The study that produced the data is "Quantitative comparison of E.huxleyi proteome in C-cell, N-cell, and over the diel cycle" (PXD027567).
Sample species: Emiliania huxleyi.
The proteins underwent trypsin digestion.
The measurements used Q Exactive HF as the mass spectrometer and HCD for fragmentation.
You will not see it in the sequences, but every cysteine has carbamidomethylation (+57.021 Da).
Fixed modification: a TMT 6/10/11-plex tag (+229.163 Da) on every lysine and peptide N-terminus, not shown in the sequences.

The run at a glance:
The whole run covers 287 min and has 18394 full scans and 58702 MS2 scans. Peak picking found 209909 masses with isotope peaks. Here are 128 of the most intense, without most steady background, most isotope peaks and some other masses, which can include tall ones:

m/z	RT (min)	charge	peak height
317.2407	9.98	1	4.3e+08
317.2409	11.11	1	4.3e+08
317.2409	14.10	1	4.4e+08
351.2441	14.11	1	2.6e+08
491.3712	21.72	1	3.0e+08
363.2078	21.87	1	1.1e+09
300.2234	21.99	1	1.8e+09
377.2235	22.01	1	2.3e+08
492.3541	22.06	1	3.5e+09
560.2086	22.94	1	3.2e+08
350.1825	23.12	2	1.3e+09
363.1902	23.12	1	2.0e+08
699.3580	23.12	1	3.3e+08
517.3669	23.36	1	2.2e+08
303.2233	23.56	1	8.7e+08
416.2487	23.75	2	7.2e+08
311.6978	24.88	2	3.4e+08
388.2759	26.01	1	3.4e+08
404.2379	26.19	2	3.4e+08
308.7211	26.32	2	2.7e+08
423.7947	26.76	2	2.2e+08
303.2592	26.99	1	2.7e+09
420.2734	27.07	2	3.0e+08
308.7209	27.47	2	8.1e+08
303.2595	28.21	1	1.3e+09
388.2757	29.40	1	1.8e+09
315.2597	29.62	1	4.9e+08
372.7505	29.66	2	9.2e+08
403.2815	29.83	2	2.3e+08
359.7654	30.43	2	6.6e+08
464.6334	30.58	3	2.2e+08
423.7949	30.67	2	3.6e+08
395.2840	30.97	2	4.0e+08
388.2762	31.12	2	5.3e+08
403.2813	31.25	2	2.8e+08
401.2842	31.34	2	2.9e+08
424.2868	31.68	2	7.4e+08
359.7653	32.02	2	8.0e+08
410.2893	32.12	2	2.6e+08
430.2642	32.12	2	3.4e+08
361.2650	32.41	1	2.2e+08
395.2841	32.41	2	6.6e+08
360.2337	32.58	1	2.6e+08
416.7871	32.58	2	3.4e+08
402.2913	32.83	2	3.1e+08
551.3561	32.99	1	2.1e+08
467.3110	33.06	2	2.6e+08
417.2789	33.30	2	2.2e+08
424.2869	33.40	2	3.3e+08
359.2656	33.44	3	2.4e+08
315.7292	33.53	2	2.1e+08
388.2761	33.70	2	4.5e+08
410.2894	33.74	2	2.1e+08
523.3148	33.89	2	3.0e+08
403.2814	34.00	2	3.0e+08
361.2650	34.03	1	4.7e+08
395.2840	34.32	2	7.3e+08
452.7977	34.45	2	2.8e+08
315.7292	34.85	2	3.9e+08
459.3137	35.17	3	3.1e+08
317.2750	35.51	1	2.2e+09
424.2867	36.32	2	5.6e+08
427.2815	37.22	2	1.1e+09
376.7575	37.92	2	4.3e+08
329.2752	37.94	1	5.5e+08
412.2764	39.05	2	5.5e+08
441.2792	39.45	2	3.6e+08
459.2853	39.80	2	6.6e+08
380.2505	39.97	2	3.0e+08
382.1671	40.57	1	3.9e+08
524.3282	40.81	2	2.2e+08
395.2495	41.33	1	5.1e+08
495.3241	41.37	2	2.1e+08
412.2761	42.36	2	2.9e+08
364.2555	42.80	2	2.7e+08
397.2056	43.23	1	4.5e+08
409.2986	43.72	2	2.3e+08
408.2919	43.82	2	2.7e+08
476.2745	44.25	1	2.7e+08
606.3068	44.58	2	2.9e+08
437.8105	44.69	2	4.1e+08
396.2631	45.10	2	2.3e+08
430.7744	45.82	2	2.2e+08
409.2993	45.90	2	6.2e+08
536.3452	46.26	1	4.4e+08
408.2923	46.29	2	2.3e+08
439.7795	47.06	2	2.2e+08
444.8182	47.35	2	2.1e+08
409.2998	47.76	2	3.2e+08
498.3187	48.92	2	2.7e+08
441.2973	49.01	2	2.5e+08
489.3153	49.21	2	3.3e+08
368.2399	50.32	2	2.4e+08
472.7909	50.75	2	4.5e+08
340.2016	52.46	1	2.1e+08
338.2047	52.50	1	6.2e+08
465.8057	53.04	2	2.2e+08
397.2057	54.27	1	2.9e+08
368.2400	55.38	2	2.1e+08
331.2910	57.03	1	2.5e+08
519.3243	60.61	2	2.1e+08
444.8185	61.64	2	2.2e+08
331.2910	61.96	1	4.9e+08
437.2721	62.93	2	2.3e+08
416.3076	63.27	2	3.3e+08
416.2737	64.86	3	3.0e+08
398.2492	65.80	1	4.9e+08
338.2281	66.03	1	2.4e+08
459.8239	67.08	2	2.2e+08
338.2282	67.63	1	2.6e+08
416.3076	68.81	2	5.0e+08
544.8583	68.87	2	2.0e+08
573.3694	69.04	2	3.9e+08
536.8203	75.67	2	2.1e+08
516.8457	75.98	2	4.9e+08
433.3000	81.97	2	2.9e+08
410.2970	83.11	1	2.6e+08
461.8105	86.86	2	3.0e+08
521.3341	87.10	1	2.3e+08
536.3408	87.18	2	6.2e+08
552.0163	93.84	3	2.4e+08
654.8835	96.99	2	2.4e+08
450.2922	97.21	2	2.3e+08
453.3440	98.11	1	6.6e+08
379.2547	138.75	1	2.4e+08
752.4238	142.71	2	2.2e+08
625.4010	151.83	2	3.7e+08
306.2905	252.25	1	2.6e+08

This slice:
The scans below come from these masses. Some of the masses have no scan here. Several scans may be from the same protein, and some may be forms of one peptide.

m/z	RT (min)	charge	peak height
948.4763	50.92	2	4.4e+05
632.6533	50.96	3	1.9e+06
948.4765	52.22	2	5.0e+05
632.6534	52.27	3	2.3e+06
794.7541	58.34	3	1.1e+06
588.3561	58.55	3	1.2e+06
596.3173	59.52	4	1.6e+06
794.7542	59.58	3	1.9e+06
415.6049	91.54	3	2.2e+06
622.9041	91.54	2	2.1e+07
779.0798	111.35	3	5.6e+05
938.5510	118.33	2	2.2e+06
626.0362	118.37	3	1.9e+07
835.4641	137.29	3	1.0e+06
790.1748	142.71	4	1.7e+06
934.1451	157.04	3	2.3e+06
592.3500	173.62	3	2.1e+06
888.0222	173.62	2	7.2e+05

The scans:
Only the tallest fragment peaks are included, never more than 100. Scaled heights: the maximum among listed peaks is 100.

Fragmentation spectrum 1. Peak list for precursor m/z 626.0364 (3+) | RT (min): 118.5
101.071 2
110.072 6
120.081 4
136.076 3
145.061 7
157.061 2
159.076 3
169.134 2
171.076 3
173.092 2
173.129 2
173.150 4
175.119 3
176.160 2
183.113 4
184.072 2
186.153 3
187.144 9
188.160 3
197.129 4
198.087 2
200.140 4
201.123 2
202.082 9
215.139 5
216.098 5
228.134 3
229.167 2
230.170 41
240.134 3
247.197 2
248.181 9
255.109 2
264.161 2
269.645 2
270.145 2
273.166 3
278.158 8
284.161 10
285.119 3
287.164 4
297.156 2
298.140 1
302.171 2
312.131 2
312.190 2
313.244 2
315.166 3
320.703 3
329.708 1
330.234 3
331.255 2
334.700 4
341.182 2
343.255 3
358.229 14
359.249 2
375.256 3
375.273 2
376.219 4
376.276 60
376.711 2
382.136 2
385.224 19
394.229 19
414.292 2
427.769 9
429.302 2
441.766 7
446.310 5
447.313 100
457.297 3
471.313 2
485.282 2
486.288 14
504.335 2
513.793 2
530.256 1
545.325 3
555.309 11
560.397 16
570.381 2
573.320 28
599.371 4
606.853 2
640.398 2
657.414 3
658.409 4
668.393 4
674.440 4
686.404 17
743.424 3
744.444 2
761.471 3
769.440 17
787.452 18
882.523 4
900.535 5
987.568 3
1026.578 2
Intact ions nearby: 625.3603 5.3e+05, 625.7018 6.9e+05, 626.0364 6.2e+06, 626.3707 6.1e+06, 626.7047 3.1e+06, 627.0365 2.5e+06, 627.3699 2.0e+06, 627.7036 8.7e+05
Putative IDs:
1. QQSITISGASNLAK 0.99
Identified fragments: 376.276 is y1+ | 447.313 is y2+ | 560.397 is y3+ | 674.440 is y4+ | 761.471 is y5+ | 545.325 is y9++ | 358.229 is b1+ | 486.288 is b2+ | 573.320 is b3+ | 686.404 is b4+ | 787.452 is b5+ | 900.535 is b6+ | 987.568 is b7+ | 359.249 is y1-NH3+ | 429.302 is y2-H2O+ | 657.414 is y4-NH3+ | 744.444 is y5-NH3+ | 555.309 is b3-H2O+ | 668.393 is b4-H2O+ | 769.440 is b5-H2O+ | 882.523 is b6-H2O+ | 1026.578 is b8-H2O+ | 330.234 is a1+ | 658.409 is a4+ | 145.061 is int SG | 159.076 is int AS | 173.129 is int SI-CO | 183.113 is int SI-H2O | 184.072 is int SN-H2O | 187.144 is int IT-CO | 197.129 is int IT-H2O | 198.087 is int QS-H2O | 200.140 is int NL-CO | 201.123 is int SI | 202.082 is int SN | 215.139 is int IT | 216.098 is int QS | 228.134 is int NL | 284.161 is int SIT-H2O | 297.156 is int SNL-H2O | 302.171 is int SIT | 315.166 is int SNL | 101.071 is immonium Q | 230.170 is intact tag

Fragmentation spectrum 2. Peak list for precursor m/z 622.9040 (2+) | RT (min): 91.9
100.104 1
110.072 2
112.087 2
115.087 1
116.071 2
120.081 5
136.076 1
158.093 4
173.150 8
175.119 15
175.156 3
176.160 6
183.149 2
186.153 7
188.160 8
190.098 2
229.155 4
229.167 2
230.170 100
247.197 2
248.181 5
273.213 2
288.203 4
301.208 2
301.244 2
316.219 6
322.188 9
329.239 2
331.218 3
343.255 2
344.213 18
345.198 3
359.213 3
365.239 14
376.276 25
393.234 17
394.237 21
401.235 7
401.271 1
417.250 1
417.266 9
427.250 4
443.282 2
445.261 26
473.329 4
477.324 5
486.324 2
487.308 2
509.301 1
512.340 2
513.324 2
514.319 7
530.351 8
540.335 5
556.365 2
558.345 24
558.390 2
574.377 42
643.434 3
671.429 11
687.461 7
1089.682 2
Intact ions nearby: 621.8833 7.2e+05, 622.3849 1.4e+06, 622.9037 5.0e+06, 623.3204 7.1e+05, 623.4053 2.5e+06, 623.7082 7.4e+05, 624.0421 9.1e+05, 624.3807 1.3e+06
Putative IDs:
1. NTIIPTK 0.99
Identified fragments: 376.276 is y1+ | 477.324 is y2+ | 574.377 is y3+ | 687.461 is y4+ | 344.213 is b1+ | 445.261 is b2+ | 558.345 is b3+ | 671.429 is b4+ | 556.365 is y3-H2O+ | 427.250 is b2-H2O+ | 540.335 is b3-H2O+ | 316.219 is a1+ | 417.266 is a2+ | 530.351 is a3+ | 643.434 is a4+ | 230.170 is intact tag

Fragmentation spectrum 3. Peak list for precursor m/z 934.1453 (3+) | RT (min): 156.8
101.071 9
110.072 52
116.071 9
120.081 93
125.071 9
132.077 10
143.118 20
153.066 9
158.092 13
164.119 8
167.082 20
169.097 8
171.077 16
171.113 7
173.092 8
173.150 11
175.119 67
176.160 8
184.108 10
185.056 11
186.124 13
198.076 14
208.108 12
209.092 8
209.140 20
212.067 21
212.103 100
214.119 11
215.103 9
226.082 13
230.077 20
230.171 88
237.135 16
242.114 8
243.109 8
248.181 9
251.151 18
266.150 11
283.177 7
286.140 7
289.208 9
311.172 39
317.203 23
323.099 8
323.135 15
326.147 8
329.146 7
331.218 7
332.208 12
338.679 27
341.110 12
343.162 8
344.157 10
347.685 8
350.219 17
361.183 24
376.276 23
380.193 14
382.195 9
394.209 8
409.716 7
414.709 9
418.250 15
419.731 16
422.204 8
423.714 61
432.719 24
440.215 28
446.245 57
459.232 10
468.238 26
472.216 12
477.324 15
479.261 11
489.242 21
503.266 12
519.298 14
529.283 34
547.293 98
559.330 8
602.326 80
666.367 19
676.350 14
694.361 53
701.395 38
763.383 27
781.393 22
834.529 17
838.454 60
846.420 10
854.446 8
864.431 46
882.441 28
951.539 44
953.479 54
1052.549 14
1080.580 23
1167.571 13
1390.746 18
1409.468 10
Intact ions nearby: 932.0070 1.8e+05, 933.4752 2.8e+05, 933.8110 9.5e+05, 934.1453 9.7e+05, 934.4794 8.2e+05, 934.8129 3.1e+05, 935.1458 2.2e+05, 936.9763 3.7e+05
Putative IDs:
1. SETFSTAVDNQPNVEIHVLQGER with an M+1 precursor 0.99
Identified fragments: 175.119 is y1+ | 361.183 is y3+ | 489.242 is y4+ | 602.326 is y5+ | 701.395 is y6+ | 838.454 is y7+ | 419.731 is y7++ | 951.539 is y8+ | 1080.580 is y9+ | 1390.746 is y12+ | 317.203 is b1+ | 446.245 is b2+ | 547.293 is b3+ | 694.361 is b4+ | 781.393 is b5+ | 882.441 is b6+ | 953.479 is b7+ | 1052.549 is b8+ | 1167.571 is b9+ | 158.092 is y1-NH3+ | 344.157 is y3-NH3+ | 472.216 is y4-NH3+ | 529.283 is b3-H2O+ | 676.350 is b4-H2O+ | 763.383 is b5-H2O+ | 864.431 is b6-H2O+ | 289.208 is a1+ | 418.250 is a2+ | 519.298 is a3+ | 666.367 is a4+ | 854.446 is a6+ | 143.118 is int AV-CO | 171.113 is int AV | 173.092 is int TA | 184.108 is int PN-CO | 186.124 is int NV-CO | 209.140 is int HV-CO | 212.103 is int PN | 214.119 is int NV | 215.103 is int VD | 230.077 is int DN | 237.135 is int HV | 243.109 is int NQ | 251.151 is int IH | 286.140 is int AVD | 311.172 is int PNV | 329.146 is int VDN | 343.162 is int NVE | 350.219 is int IHV | 380.193 is int EIH | 440.215 is int PNVE | 479.261 is int VEIH | 101.071 is immonium Q | 110.072 is immonium H | 120.081 is immonium F | 230.171 is intact tag

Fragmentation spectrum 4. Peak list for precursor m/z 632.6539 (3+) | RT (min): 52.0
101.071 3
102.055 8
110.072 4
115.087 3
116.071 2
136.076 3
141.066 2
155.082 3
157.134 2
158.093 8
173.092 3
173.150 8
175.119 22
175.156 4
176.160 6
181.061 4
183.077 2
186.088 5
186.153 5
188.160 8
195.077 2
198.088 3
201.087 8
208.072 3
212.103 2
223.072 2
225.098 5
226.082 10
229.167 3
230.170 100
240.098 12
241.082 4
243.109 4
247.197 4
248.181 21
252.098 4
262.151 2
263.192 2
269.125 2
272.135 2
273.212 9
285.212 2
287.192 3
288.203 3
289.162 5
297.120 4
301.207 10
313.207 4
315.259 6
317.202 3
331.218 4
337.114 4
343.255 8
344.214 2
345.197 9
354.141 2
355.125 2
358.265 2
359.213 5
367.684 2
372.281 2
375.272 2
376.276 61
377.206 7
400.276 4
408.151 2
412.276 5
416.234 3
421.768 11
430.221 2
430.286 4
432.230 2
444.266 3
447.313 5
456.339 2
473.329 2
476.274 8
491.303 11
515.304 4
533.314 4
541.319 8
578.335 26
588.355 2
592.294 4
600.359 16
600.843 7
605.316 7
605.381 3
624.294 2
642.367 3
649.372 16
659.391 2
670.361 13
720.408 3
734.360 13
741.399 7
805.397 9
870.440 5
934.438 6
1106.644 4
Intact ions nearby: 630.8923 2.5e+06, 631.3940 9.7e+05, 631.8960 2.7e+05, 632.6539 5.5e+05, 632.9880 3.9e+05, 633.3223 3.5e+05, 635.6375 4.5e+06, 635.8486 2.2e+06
Putative IDs:
1. M(+15.99)VEEAEQNAASDK 0.99
Identified fragments: 376.276 is y1+ | 491.303 is y2+ | 578.335 is y3+ | 649.372 is y4+ | 720.408 is y5+ | 377.206 is b1+ | 476.274 is b2+ | 605.316 is b3+ | 734.360 is b4+ | 805.397 is b5+ | 934.438 is b6+ | 358.265 is y1-H2O+ | 412.276 is b2-CH4SO+ | 541.319 is b3-CH4SO+ | 670.361 is b4-CH4SO+ | 741.399 is b5-CH4SO+ | 870.440 is b6-CH4SO+ | 101.071 is immonium Q | 102.055 is immonium E | 230.170 is intact tag

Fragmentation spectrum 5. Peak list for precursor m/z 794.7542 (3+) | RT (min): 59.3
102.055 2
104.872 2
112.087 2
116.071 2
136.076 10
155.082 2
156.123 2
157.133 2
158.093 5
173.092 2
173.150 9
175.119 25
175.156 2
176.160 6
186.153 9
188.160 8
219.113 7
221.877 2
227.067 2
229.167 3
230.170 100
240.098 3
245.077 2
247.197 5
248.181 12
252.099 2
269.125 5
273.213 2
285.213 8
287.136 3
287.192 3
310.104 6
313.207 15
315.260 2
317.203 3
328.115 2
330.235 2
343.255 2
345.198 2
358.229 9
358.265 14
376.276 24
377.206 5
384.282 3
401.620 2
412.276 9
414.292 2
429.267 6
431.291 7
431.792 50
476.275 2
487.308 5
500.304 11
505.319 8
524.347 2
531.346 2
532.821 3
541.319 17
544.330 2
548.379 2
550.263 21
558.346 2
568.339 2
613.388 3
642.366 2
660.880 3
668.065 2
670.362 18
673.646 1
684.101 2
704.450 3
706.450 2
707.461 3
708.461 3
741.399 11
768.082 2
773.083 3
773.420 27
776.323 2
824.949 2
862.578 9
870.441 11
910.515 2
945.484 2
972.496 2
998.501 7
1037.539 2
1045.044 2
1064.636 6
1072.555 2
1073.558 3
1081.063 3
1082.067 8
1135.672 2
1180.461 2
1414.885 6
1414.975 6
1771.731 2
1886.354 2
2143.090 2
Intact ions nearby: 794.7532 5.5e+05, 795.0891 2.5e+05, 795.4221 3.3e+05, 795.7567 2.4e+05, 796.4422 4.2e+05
Relative to scan 4, this peptide measures about 486.30 Da heavier. Shared peaks include that scan's b1+, b2+ and y1+. Moved by the same mass: scan 4's y3+ to 1064.636 (y5+ here), y4+ to 1135.672 (y6+ here).
Putative IDs:
1. M(+15.99)VEEAEQNAASDKEK 0.99
Identified fragments: 376.276 is y1+ | 505.319 is y2+ | 862.578 is y3+ | 431.792 is y3++ | 1064.636 is y5+ | 532.821 is y5++ | 1135.672 is y6+ | 568.339 is y6++ | 660.880 is y8++ | 824.949 is y11++ | 377.206 is b1+ | 476.275 is b2+ | 358.265 is y1-H2O+ | 487.308 is y2-H2O+ | 945.484 is y13-NH3++ | 412.276 is b2-CH4SO+ | 541.319 is b3-CH4SO+ | 670.362 is b4-CH4SO+ | 741.399 is b5-CH4SO+ | 870.441 is b6-CH4SO+ | 998.501 is b7-CH4SO+ | 773.420 is p-CH4SO+++ | 102.055 is immonium E | 230.170 is intact tag

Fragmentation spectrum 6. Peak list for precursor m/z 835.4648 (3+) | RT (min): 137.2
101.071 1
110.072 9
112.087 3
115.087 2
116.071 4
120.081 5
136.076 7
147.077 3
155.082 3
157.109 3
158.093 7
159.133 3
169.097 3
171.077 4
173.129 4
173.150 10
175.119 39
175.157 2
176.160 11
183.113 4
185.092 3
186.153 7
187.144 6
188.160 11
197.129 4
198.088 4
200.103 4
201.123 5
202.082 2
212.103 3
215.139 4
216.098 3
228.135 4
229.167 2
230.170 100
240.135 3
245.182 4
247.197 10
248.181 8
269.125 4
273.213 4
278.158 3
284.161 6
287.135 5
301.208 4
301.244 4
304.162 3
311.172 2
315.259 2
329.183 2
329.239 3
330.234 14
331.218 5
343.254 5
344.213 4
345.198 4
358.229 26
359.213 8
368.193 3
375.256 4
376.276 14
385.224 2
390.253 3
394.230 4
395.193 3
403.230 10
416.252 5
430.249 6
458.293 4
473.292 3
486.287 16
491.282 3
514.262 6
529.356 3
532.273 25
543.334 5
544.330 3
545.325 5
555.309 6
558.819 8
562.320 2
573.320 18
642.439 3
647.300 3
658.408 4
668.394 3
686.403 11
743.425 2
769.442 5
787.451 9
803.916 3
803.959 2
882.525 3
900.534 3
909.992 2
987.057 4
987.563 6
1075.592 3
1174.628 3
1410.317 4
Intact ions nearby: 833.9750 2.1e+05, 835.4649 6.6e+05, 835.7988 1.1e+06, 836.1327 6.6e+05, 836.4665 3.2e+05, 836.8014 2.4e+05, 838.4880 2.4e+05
Relative to scan 1, this peptide measures about 628.29 Da heavier. The peaks in common include that scan's b1+, b2+, b3+, b4+, b5+, b6+ and b7+. Moved by the same mass: that scan's y2+ to 1075.592 (y7+ here).
Putative IDs:
1. QQSITISGASNLAKDEVER 0.99
Identified fragments: 175.119 is y1+ | 304.162 is y2+ | 403.230 is y3+ | 532.273 is y4+ | 647.300 is y5+ | 1075.592 is y7+ | 909.992 is y15++ | 358.229 is b1+ | 486.287 is b2+ | 573.320 is b3+ | 686.403 is b4+ | 787.451 is b5+ | 900.534 is b6+ | 987.563 is b7+ | 987.057 is b15++ | 157.109 is y1-H2O+ | 158.093 is y1-NH3+ | 287.135 is y2-NH3+ | 385.224 is y3-H2O+ | 514.262 is y4-H2O+ | 555.309 is b3-H2O+ | 668.394 is b4-H2O+ | 769.442 is b5-H2O+ | 882.525 is b6-H2O+ | 330.234 is a1+ | 458.293 is a2+ | 545.325 is a3+ | 658.408 is a4+ | 198.088 is int SGA-H2O | 216.098 is int SGA | 311.172 is int QSI-H2O | 329.183 is int QSI | 544.330 is int AKD | 101.071 is immonium Q | 112.087 is immonium R-NH3 | 230.170 is intact tag

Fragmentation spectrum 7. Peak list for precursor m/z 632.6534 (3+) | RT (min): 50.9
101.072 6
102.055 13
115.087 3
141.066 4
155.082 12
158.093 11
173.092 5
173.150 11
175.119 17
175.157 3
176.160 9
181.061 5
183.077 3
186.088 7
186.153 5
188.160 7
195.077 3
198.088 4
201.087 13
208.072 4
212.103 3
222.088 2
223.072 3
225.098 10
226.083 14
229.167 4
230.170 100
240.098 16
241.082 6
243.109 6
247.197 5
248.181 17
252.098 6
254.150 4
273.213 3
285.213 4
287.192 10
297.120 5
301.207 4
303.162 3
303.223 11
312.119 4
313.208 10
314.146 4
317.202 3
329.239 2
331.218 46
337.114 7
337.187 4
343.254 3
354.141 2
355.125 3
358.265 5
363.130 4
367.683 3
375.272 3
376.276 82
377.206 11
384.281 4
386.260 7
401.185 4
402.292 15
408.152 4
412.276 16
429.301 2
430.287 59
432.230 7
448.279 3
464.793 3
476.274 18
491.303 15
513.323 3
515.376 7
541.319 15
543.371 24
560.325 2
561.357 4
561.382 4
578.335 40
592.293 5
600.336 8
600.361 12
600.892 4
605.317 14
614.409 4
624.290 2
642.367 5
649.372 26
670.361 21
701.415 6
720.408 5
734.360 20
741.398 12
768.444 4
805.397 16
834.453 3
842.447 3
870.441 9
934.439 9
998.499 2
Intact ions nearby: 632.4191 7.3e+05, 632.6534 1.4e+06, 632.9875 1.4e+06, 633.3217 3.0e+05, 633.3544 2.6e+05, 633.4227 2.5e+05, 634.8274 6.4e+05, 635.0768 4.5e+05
The same precursor as scan 4. Recurring here: scan 4's b4+, b5+, b6+, y1+, y2+, y3+, y4+ and y5+.
Putative IDs:
1. M(+15.99)VEEAEQNAASDK 0.99
Identified fragments: 376.276 is y1+ | 491.303 is y2+ | 578.335 is y3+ | 649.372 is y4+ | 720.408 is y5+ | 834.453 is y6+ | 377.206 is b1+ | 476.274 is b2+ | 605.317 is b3+ | 734.360 is b4+ | 805.397 is b5+ | 934.439 is b6+ | 358.265 is y1-H2O+ | 560.325 is y3-H2O+ | 412.276 is b2-CH4SO+ | 541.319 is b3-CH4SO+ | 670.361 is b4-CH4SO+ | 741.398 is b5-CH4SO+ | 870.441 is b6-CH4SO+ | 998.499 is b7-CH4SO+ | 448.279 is a2+ | 314.146 is int QNA | 101.072 is immonium Q | 102.055 is immonium E | 230.170 is intact tag

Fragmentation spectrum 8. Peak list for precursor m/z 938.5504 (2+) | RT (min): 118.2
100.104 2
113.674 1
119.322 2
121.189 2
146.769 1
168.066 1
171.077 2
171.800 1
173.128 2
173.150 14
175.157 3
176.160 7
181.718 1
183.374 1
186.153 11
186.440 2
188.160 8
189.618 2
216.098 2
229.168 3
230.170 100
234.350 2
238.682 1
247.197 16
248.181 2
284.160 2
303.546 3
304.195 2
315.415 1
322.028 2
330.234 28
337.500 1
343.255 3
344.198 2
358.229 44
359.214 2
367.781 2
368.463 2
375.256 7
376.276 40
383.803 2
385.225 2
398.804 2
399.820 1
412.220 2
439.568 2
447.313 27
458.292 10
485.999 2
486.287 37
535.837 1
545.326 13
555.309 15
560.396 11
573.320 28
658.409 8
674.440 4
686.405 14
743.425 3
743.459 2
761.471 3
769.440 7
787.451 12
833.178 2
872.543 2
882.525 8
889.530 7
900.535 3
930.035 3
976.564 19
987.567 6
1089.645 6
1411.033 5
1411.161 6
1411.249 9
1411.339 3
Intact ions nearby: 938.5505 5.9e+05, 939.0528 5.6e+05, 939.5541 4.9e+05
The same neutral mass as scan 1, at another charge and at about the same time. Recurring here: that scan's b6+, b7+, y1+, y2+, y3+, y4+, y5+ and y9++.
Putative IDs:
1. QQSITISGASNLAK 0.99
Identified fragments: 376.276 is y1+ | 447.313 is y2+ | 560.396 is y3+ | 674.440 is y4+ | 761.471 is y5+ | 889.530 is y7+ | 976.564 is y8+ | 1089.645 is y9+ | 545.326 is y9++ | 358.229 is b1+ | 486.287 is b2+ | 573.320 is b3+ | 686.405 is b4+ | 787.451 is b5+ | 900.535 is b6+ | 987.567 is b7+ | 743.459 is y5-H2O+ | 555.309 is b3-H2O+ | 769.440 is b5-H2O+ | 882.525 is b6-H2O+ | 330.234 is a1+ | 458.292 is a2+ | 658.409 is a4+ | 872.543 is a6+ | 930.035 is p-NH3++ | 216.098 is int QS | 230.170 is intact tag

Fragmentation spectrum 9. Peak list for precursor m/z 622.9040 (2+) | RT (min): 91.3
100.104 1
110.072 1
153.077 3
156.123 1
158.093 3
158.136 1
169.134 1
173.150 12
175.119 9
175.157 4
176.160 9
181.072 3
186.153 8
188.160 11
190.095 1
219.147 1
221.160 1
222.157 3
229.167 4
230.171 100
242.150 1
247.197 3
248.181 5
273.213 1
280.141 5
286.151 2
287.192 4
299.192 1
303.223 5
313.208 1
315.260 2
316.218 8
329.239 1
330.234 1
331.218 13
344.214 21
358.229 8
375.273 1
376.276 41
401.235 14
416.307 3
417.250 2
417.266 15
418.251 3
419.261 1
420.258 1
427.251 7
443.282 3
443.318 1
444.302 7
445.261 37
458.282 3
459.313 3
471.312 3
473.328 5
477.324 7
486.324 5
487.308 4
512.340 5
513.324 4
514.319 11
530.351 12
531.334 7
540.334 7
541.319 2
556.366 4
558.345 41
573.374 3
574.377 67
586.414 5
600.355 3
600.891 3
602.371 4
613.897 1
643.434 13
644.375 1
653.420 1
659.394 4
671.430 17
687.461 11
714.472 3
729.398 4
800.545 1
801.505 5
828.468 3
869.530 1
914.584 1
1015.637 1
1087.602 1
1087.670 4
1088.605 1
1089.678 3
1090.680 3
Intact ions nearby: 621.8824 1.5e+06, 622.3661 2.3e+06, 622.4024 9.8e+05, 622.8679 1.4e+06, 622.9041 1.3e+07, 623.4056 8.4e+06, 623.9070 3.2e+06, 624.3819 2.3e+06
The same precursor as scan 2. Recurring here: scan 2's b1+, b2+, b3+, b4+, y1+, y2+, y3+ and y4+.
Putative IDs:
1. NTIIPTK 0.99
Identified fragments: 376.276 is y1+ | 477.324 is y2+ | 574.377 is y3+ | 687.461 is y4+ | 800.545 is y5+ | 344.214 is b1+ | 445.261 is b2+ | 558.345 is b3+ | 671.430 is b4+ | 869.530 is b6+ | 459.313 is y2-H2O+ | 556.366 is y3-H2O+ | 427.251 is b2-H2O+ | 540.334 is b3-H2O+ | 541.319 is b3-NH3+ | 653.420 is b4-H2O+ | 316.218 is a1+ | 417.266 is a2+ | 530.351 is a3+ | 643.434 is a4+ | 613.897 is p-H2O++ | 230.171 is intact tag
Probable second peptide in the scan: QIEEVLQR, charge 2, m/z 622.37; its peaks: 175.119 is y1+ | 471.312 is b2+ | 600.355 is b3+ | 644.375 is y5+ | 729.398 is b4+ | 828.468 is b5+

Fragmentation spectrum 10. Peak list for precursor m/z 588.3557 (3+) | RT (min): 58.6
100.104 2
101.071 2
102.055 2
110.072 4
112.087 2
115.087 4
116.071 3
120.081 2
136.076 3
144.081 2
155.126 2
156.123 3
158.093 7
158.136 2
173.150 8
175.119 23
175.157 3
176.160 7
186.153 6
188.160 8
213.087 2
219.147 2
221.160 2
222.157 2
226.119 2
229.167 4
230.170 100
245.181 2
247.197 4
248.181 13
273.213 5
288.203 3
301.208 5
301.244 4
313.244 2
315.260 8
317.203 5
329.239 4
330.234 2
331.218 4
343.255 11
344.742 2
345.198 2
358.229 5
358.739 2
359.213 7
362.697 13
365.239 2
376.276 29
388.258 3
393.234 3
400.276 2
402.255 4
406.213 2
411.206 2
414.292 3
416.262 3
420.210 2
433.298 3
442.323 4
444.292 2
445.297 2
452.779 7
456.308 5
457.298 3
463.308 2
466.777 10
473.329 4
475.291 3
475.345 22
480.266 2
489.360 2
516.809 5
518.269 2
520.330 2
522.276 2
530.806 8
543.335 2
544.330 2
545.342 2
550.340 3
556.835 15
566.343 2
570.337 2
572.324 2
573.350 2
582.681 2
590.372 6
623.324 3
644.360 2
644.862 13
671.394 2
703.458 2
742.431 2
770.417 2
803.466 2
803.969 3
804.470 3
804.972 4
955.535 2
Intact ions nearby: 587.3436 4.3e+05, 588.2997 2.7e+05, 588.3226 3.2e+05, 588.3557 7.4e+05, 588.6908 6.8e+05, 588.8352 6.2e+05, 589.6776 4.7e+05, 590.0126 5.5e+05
Putative IDs:
1. EKSEQIDVK 0.99
Identified fragments: 376.276 is y1+ | 475.345 is y2+ | 590.372 is y3+ | 703.458 is y4+ | 416.262 is y5++ | 359.213 is b1+ | 358.739 is b2++ | 402.255 is b3++ | 466.777 is b4++ | 530.806 is b5++ | 644.862 is b7++ | 573.350 is y3-NH3+ | 331.218 is a1+ | 582.681 is p-NH3+++ | 101.071 is immonium Q | 102.055 is immonium E | 230.170 is intact tag

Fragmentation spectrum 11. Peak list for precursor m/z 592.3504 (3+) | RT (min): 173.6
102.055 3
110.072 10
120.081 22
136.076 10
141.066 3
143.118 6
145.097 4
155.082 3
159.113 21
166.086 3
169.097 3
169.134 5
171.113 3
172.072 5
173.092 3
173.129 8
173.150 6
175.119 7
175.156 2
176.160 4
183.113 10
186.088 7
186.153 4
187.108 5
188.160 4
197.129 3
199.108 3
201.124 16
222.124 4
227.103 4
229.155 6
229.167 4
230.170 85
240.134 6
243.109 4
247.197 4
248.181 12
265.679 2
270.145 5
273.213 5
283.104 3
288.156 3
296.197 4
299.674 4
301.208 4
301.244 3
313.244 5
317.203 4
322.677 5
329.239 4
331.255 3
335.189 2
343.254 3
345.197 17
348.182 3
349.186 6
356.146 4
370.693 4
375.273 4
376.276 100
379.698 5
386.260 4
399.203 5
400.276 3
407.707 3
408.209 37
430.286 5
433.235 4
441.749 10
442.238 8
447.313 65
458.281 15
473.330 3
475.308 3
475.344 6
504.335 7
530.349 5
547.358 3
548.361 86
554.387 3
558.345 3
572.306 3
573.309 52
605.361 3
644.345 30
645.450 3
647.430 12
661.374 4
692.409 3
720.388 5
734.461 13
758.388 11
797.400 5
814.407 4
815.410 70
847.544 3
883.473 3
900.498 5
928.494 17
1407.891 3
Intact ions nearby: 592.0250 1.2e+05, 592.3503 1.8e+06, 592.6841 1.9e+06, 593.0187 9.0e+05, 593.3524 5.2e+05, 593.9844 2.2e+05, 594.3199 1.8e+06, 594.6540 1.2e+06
Putative IDs:
1. DIDANGILSVTAK 0.99
Identified fragments: 376.276 is y1+ | 447.313 is y2+ | 548.361 is y3+ | 647.430 is y4+ | 734.461 is y5+ | 847.544 is y6+ | 345.197 is b1+ | 458.281 is b2+ | 573.309 is b3+ | 644.345 is b4+ | 758.388 is b5+ | 815.410 is b6+ | 928.494 is b7+ | 530.349 is y3-H2O+ | 265.679 is y3-H2O++ | 797.400 is b6-H2O+ | 317.203 is a1+ | 430.286 is a2+ | 900.498 is a7+ | 143.118 is int GI-CO | 145.097 is int TA-CO | 155.082 is int TA-H2O | 159.113 is int SV-CO | 169.097 is int SV-H2O | 171.113 is int GI | 172.072 is int NG | 173.092 is int TA | 173.129 is int LS-CO | 183.113 is int LS-H2O | 186.088 is int AN | 187.108 is int SV | 201.124 is int LS | 243.109 is int ANG | 270.145 is int SVT-H2O | 288.156 is int SVT | 230.170 is intact tag

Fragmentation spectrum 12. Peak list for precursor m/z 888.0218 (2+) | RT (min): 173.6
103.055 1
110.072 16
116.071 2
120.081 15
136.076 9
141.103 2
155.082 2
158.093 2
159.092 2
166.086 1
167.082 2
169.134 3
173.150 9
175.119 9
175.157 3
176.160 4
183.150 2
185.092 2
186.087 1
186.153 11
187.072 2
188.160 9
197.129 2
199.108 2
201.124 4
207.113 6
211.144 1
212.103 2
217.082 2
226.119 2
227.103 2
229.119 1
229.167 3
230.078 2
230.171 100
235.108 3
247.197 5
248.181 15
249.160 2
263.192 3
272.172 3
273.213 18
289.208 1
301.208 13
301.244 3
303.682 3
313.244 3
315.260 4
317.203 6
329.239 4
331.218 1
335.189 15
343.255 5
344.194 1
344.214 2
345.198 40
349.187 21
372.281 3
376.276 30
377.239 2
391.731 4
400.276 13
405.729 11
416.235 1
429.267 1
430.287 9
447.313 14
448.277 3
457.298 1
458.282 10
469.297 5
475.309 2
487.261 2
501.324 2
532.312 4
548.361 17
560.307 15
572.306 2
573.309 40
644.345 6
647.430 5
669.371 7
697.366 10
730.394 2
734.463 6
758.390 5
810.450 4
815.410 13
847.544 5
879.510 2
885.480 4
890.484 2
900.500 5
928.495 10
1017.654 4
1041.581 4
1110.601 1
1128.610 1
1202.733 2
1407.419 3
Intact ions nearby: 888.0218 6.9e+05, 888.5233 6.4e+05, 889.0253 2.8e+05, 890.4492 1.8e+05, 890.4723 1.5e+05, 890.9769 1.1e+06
The same neutral mass as scan 11, in a different charge state and at about the same time. Shared peaks include scan 11's b6+, b7+, y1+, y2+, y3+, y4+, y5+ and y6+.
Putative IDs:
1. DIDANGILSVTAK 0.99
Identified fragments: 376.276 is y1+ | 447.313 is y2+ | 548.361 is y3+ | 647.430 is y4+ | 734.463 is y5+ | 847.544 is y6+ | 1017.654 is y8+ | 1202.733 is y10+ | 345.198 is b1+ | 458.282 is b2+ | 573.309 is b3+ | 644.345 is b4+ | 758.390 is b5+ | 815.410 is b6+ | 928.495 is b7+ | 1041.581 is b8+ | 1128.610 is b9+ | 1110.601 is b9-H2O+ | 317.203 is a1+ | 430.287 is a2+ | 730.394 is a5+ | 900.500 is a7+ | 879.510 is p-NH3++ | 230.171 is intact tag

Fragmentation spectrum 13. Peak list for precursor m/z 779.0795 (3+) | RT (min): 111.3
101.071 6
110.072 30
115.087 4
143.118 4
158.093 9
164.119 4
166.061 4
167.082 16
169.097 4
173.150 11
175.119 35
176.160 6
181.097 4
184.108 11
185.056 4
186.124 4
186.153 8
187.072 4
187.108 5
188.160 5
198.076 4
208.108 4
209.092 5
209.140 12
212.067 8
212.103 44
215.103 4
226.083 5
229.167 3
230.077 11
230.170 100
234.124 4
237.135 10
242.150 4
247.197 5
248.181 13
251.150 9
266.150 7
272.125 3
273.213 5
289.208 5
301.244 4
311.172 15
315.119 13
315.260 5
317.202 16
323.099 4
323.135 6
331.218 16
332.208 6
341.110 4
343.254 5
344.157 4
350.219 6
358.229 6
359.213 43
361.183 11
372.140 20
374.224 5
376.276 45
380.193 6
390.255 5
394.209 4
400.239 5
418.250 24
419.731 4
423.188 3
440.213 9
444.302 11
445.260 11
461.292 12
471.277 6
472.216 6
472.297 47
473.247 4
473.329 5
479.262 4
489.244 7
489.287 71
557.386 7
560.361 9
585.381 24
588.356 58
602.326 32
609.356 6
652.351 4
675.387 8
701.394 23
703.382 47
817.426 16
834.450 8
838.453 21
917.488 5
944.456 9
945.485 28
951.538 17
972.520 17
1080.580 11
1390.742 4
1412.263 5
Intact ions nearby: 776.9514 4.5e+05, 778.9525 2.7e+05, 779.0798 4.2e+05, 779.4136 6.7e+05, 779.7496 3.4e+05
Putative IDs:
1. STAVDNQPNVEIHVLQGER 0.99
Identified fragments: 175.119 is y1+ | 361.183 is y3+ | 181.097 is y3++ | 489.244 is y4+ | 602.326 is y5+ | 701.394 is y6+ | 838.453 is y7+ | 419.731 is y7++ | 951.538 is y8+ | 1080.580 is y9+ | 1390.742 is y12+ | 317.202 is b1+ | 418.250 is b2+ | 489.287 is b3+ | 588.356 is b4+ | 703.382 is b5+ | 817.426 is b6+ | 945.485 is b7+ | 158.093 is y1-NH3+ | 344.157 is y3-NH3+ | 472.216 is y4-NH3+ | 400.239 is b2-H2O+ | 471.277 is b3-H2O+ | 289.208 is a1+ | 390.255 is a2+ | 461.292 is a3+ | 560.361 is a4+ | 675.387 is a5+ | 917.488 is a7+ | 311.172 is int PNV | 350.219 is int IHV | 380.193 is int EIH | 440.213 is int PNVE | 479.262 is int VEIH | 101.071 is immonium Q | 110.072 is immonium H | 230.170 is intact tag

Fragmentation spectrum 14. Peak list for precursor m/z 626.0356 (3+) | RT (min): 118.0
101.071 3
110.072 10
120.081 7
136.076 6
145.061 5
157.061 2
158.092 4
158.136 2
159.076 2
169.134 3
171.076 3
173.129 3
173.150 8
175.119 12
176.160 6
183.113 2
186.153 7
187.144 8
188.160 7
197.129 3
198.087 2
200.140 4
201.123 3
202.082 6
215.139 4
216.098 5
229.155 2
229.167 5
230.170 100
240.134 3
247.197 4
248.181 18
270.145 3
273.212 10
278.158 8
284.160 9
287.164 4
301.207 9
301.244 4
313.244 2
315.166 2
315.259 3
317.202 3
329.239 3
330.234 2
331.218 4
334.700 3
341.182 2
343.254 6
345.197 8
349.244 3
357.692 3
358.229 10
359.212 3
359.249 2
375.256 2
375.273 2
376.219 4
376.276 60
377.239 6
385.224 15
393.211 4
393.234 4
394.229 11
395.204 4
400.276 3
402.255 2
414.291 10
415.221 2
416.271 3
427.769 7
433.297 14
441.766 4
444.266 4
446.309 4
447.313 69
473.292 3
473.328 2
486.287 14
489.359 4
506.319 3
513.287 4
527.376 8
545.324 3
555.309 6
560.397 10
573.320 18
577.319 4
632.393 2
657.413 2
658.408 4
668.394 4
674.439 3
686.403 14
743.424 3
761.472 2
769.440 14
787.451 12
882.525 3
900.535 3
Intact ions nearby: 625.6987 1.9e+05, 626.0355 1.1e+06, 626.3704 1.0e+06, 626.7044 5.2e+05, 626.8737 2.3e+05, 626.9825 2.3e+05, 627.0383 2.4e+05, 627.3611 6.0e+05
The same neutral mass as scan 8, at another charge and at about the same time. Recurring here: scan 8's b5+, b6+, y1+, y2+, y3+, y4+, y5+ and y9++.
Putative IDs:
1. QQSITISGASNLAK 0.99
Identified fragments: 376.276 is y1+ | 447.313 is y2+ | 560.397 is y3+ | 674.439 is y4+ | 761.472 is y5+ | 545.324 is y9++ | 358.229 is b1+ | 486.287 is b2+ | 573.320 is b3+ | 686.403 is b4+ | 787.451 is b5+ | 900.535 is b6+ | 359.249 is y1-NH3+ | 657.413 is y4-NH3+ | 555.309 is b3-H2O+ | 668.394 is b4-H2O+ | 769.440 is b5-H2O+ | 882.525 is b6-H2O+ | 330.234 is a1+ | 658.408 is a4+ | 198.087 is int SGA-H2O | 216.098 is int SGA | 315.166 is int SNL | 101.071 is immonium Q | 230.170 is intact tag

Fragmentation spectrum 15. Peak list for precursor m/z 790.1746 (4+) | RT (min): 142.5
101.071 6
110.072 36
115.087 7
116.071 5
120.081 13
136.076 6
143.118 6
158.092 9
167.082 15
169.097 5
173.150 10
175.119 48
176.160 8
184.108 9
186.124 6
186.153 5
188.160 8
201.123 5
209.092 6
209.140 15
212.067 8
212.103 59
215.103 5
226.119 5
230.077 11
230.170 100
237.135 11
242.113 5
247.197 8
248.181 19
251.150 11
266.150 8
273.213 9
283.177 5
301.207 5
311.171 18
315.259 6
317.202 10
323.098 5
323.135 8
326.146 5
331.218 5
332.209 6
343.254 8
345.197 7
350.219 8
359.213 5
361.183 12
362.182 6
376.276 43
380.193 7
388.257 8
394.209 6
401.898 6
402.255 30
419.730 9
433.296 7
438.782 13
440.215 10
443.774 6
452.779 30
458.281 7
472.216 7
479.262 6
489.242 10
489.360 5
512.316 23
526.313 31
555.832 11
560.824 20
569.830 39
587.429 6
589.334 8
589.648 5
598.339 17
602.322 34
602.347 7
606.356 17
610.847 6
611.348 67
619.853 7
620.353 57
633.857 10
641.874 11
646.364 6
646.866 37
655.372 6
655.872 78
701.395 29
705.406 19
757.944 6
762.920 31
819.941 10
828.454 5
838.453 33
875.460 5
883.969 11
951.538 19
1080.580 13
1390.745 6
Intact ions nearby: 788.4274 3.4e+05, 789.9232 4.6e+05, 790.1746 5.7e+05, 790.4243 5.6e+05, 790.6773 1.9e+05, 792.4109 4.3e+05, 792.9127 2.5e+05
Putative IDs:
1. KSETFSTAVDNQPNVEIHVLQGER with an M+1 precursor 0.99
Identified fragments: 175.119 is y1+ | 361.183 is y3+ | 489.242 is y4+ | 602.322 is y5+ | 701.395 is y6+ | 838.453 is y7+ | 419.730 is y7++ | 951.538 is y8+ | 1080.580 is y9+ | 1390.745 is y12+ | 587.429 is b1+ | 402.255 is b3++ | 452.779 is b4++ | 526.313 is b5++ | 569.830 is b6++ | 620.353 is b7++ | 655.872 is b8++ | 705.406 is b9++ | 762.920 is b10++ | 819.941 is b11++ | 883.969 is b12++ | 158.092 is y1-NH3+ | 472.216 is y4-NH3+ | 443.774 is b4-H2O++ | 560.824 is b6-H2O++ | 611.348 is b7-H2O++ | 646.866 is b8-H2O++ | 875.460 is b12-NH3++ | 184.108 is int PN-CO | 209.140 is int HV-CO | 212.103 is int PN | 215.103 is int VD | 226.119 is int QP | 230.077 is int DN | 237.135 is int HV | 251.150 is int IH | 311.171 is int PNV | 350.219 is int IHV | 362.182 is int EIH-H2O | 380.193 is int EIH | 440.215 is int PNVE | 479.262 is int VEIH | 101.071 is immonium Q | 110.072 is immonium H | 120.081 is immonium F | 230.170 is intact tag

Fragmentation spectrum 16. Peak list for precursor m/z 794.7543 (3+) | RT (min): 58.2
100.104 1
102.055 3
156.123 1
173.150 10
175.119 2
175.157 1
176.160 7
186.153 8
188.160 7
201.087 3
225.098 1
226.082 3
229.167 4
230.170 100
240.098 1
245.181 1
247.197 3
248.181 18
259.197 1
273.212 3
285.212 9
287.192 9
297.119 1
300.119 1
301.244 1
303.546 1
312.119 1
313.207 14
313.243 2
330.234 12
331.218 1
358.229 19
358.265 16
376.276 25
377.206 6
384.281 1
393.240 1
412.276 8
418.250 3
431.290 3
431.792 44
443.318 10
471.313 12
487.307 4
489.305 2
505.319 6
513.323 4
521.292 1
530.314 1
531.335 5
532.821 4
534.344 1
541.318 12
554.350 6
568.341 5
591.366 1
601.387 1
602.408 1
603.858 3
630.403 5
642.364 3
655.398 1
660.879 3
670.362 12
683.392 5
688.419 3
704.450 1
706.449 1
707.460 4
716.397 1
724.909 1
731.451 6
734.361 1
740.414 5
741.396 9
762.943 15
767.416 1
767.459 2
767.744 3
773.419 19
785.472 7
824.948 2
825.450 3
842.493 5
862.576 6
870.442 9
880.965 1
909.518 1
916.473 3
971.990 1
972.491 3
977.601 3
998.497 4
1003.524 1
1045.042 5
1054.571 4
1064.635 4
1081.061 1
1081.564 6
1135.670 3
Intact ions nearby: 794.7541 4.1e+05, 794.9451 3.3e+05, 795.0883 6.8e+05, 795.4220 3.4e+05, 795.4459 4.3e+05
The same precursor as scan 5. Shared peaks include that scan's y3+, y3++, y5+, y5++, y6+, y6++, y8++ and y11++.
Putative IDs:
1. M(+15.99)VEEAEQNAASDKEK 0.99
Identified fragments: 376.276 is y1+ | 505.319 is y2+ | 862.576 is y3+ | 431.792 is y3++ | 977.601 is y4+ | 489.305 is y4++ | 1064.635 is y5+ | 532.821 is y5++ | 1135.670 is y6+ | 568.341 is y6++ | 603.858 is y7++ | 660.879 is y8++ | 724.909 is y9++ | 824.948 is y11++ | 1003.524 is y14++ | 377.206 is b1+ | 734.361 is b4+ | 358.265 is y1-H2O+ | 487.307 is y2-H2O+ | 716.397 is y9-NH3++ | 880.965 is y12-NH3++ | 412.276 is b2-CH4SO+ | 541.318 is b3-CH4SO+ | 670.362 is b4-CH4SO+ | 741.396 is b5-CH4SO+ | 870.442 is b6-CH4SO+ | 998.497 is b7-CH4SO+ | 773.419 is p-CH4SO+++ | 102.055 is immonium E | 230.170 is intact tag | 825.450 is y11++ isotope

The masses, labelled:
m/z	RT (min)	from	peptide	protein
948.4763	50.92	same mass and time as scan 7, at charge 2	M(+15.99)VEEAEQNAASDK	dnaK
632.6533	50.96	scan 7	M(+15.99)VEEAEQNAASDK	dnaK
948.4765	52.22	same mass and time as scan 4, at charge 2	M(+15.99)VEEAEQNAASDK	dnaK
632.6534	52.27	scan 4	M(+15.99)VEEAEQNAASDK	dnaK
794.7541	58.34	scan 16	M(+15.99)VEEAEQNAASDKEK	dnaK
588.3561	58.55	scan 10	EKSEQIDVK	dnaK
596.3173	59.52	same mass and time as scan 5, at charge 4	M(+15.99)VEEAEQNAASDKEK	dnaK
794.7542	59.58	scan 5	M(+15.99)VEEAEQNAASDKEK	dnaK
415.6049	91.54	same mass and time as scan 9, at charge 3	NTIIPTK	dnaK
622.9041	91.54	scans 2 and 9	NTIIPTK	dnaK
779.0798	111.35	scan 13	STAVDNQPNVEIHVLQGER	dnaK
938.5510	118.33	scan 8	QQSITISGASNLAK	dnaK
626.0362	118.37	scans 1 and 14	QQSITISGASNLAK	dnaK
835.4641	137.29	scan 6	QQSITISGASNLAKDEVER	dnaK
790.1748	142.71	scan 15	KSETFSTAVDNQPNVEIHVLQGER with an M+1 precursor	dnaK
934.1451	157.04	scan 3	SETFSTAVDNQPNVEIHVLQGER with an M+1 precursor	dnaK
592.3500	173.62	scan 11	DIDANGILSVTAK	dnaK
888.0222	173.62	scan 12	DIDANGILSVTAK	dnaK

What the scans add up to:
- Scans 1, 2, 3, 4, 5, 6, 7, 8, 9, 10, 11, 12, 13, 14, 15 and 16: 10 peptides of Chaperone protein dnaK (dnaK, Q4G366). These scans cover residues 409-439, 471-483 and 490-530 of its 623 residues.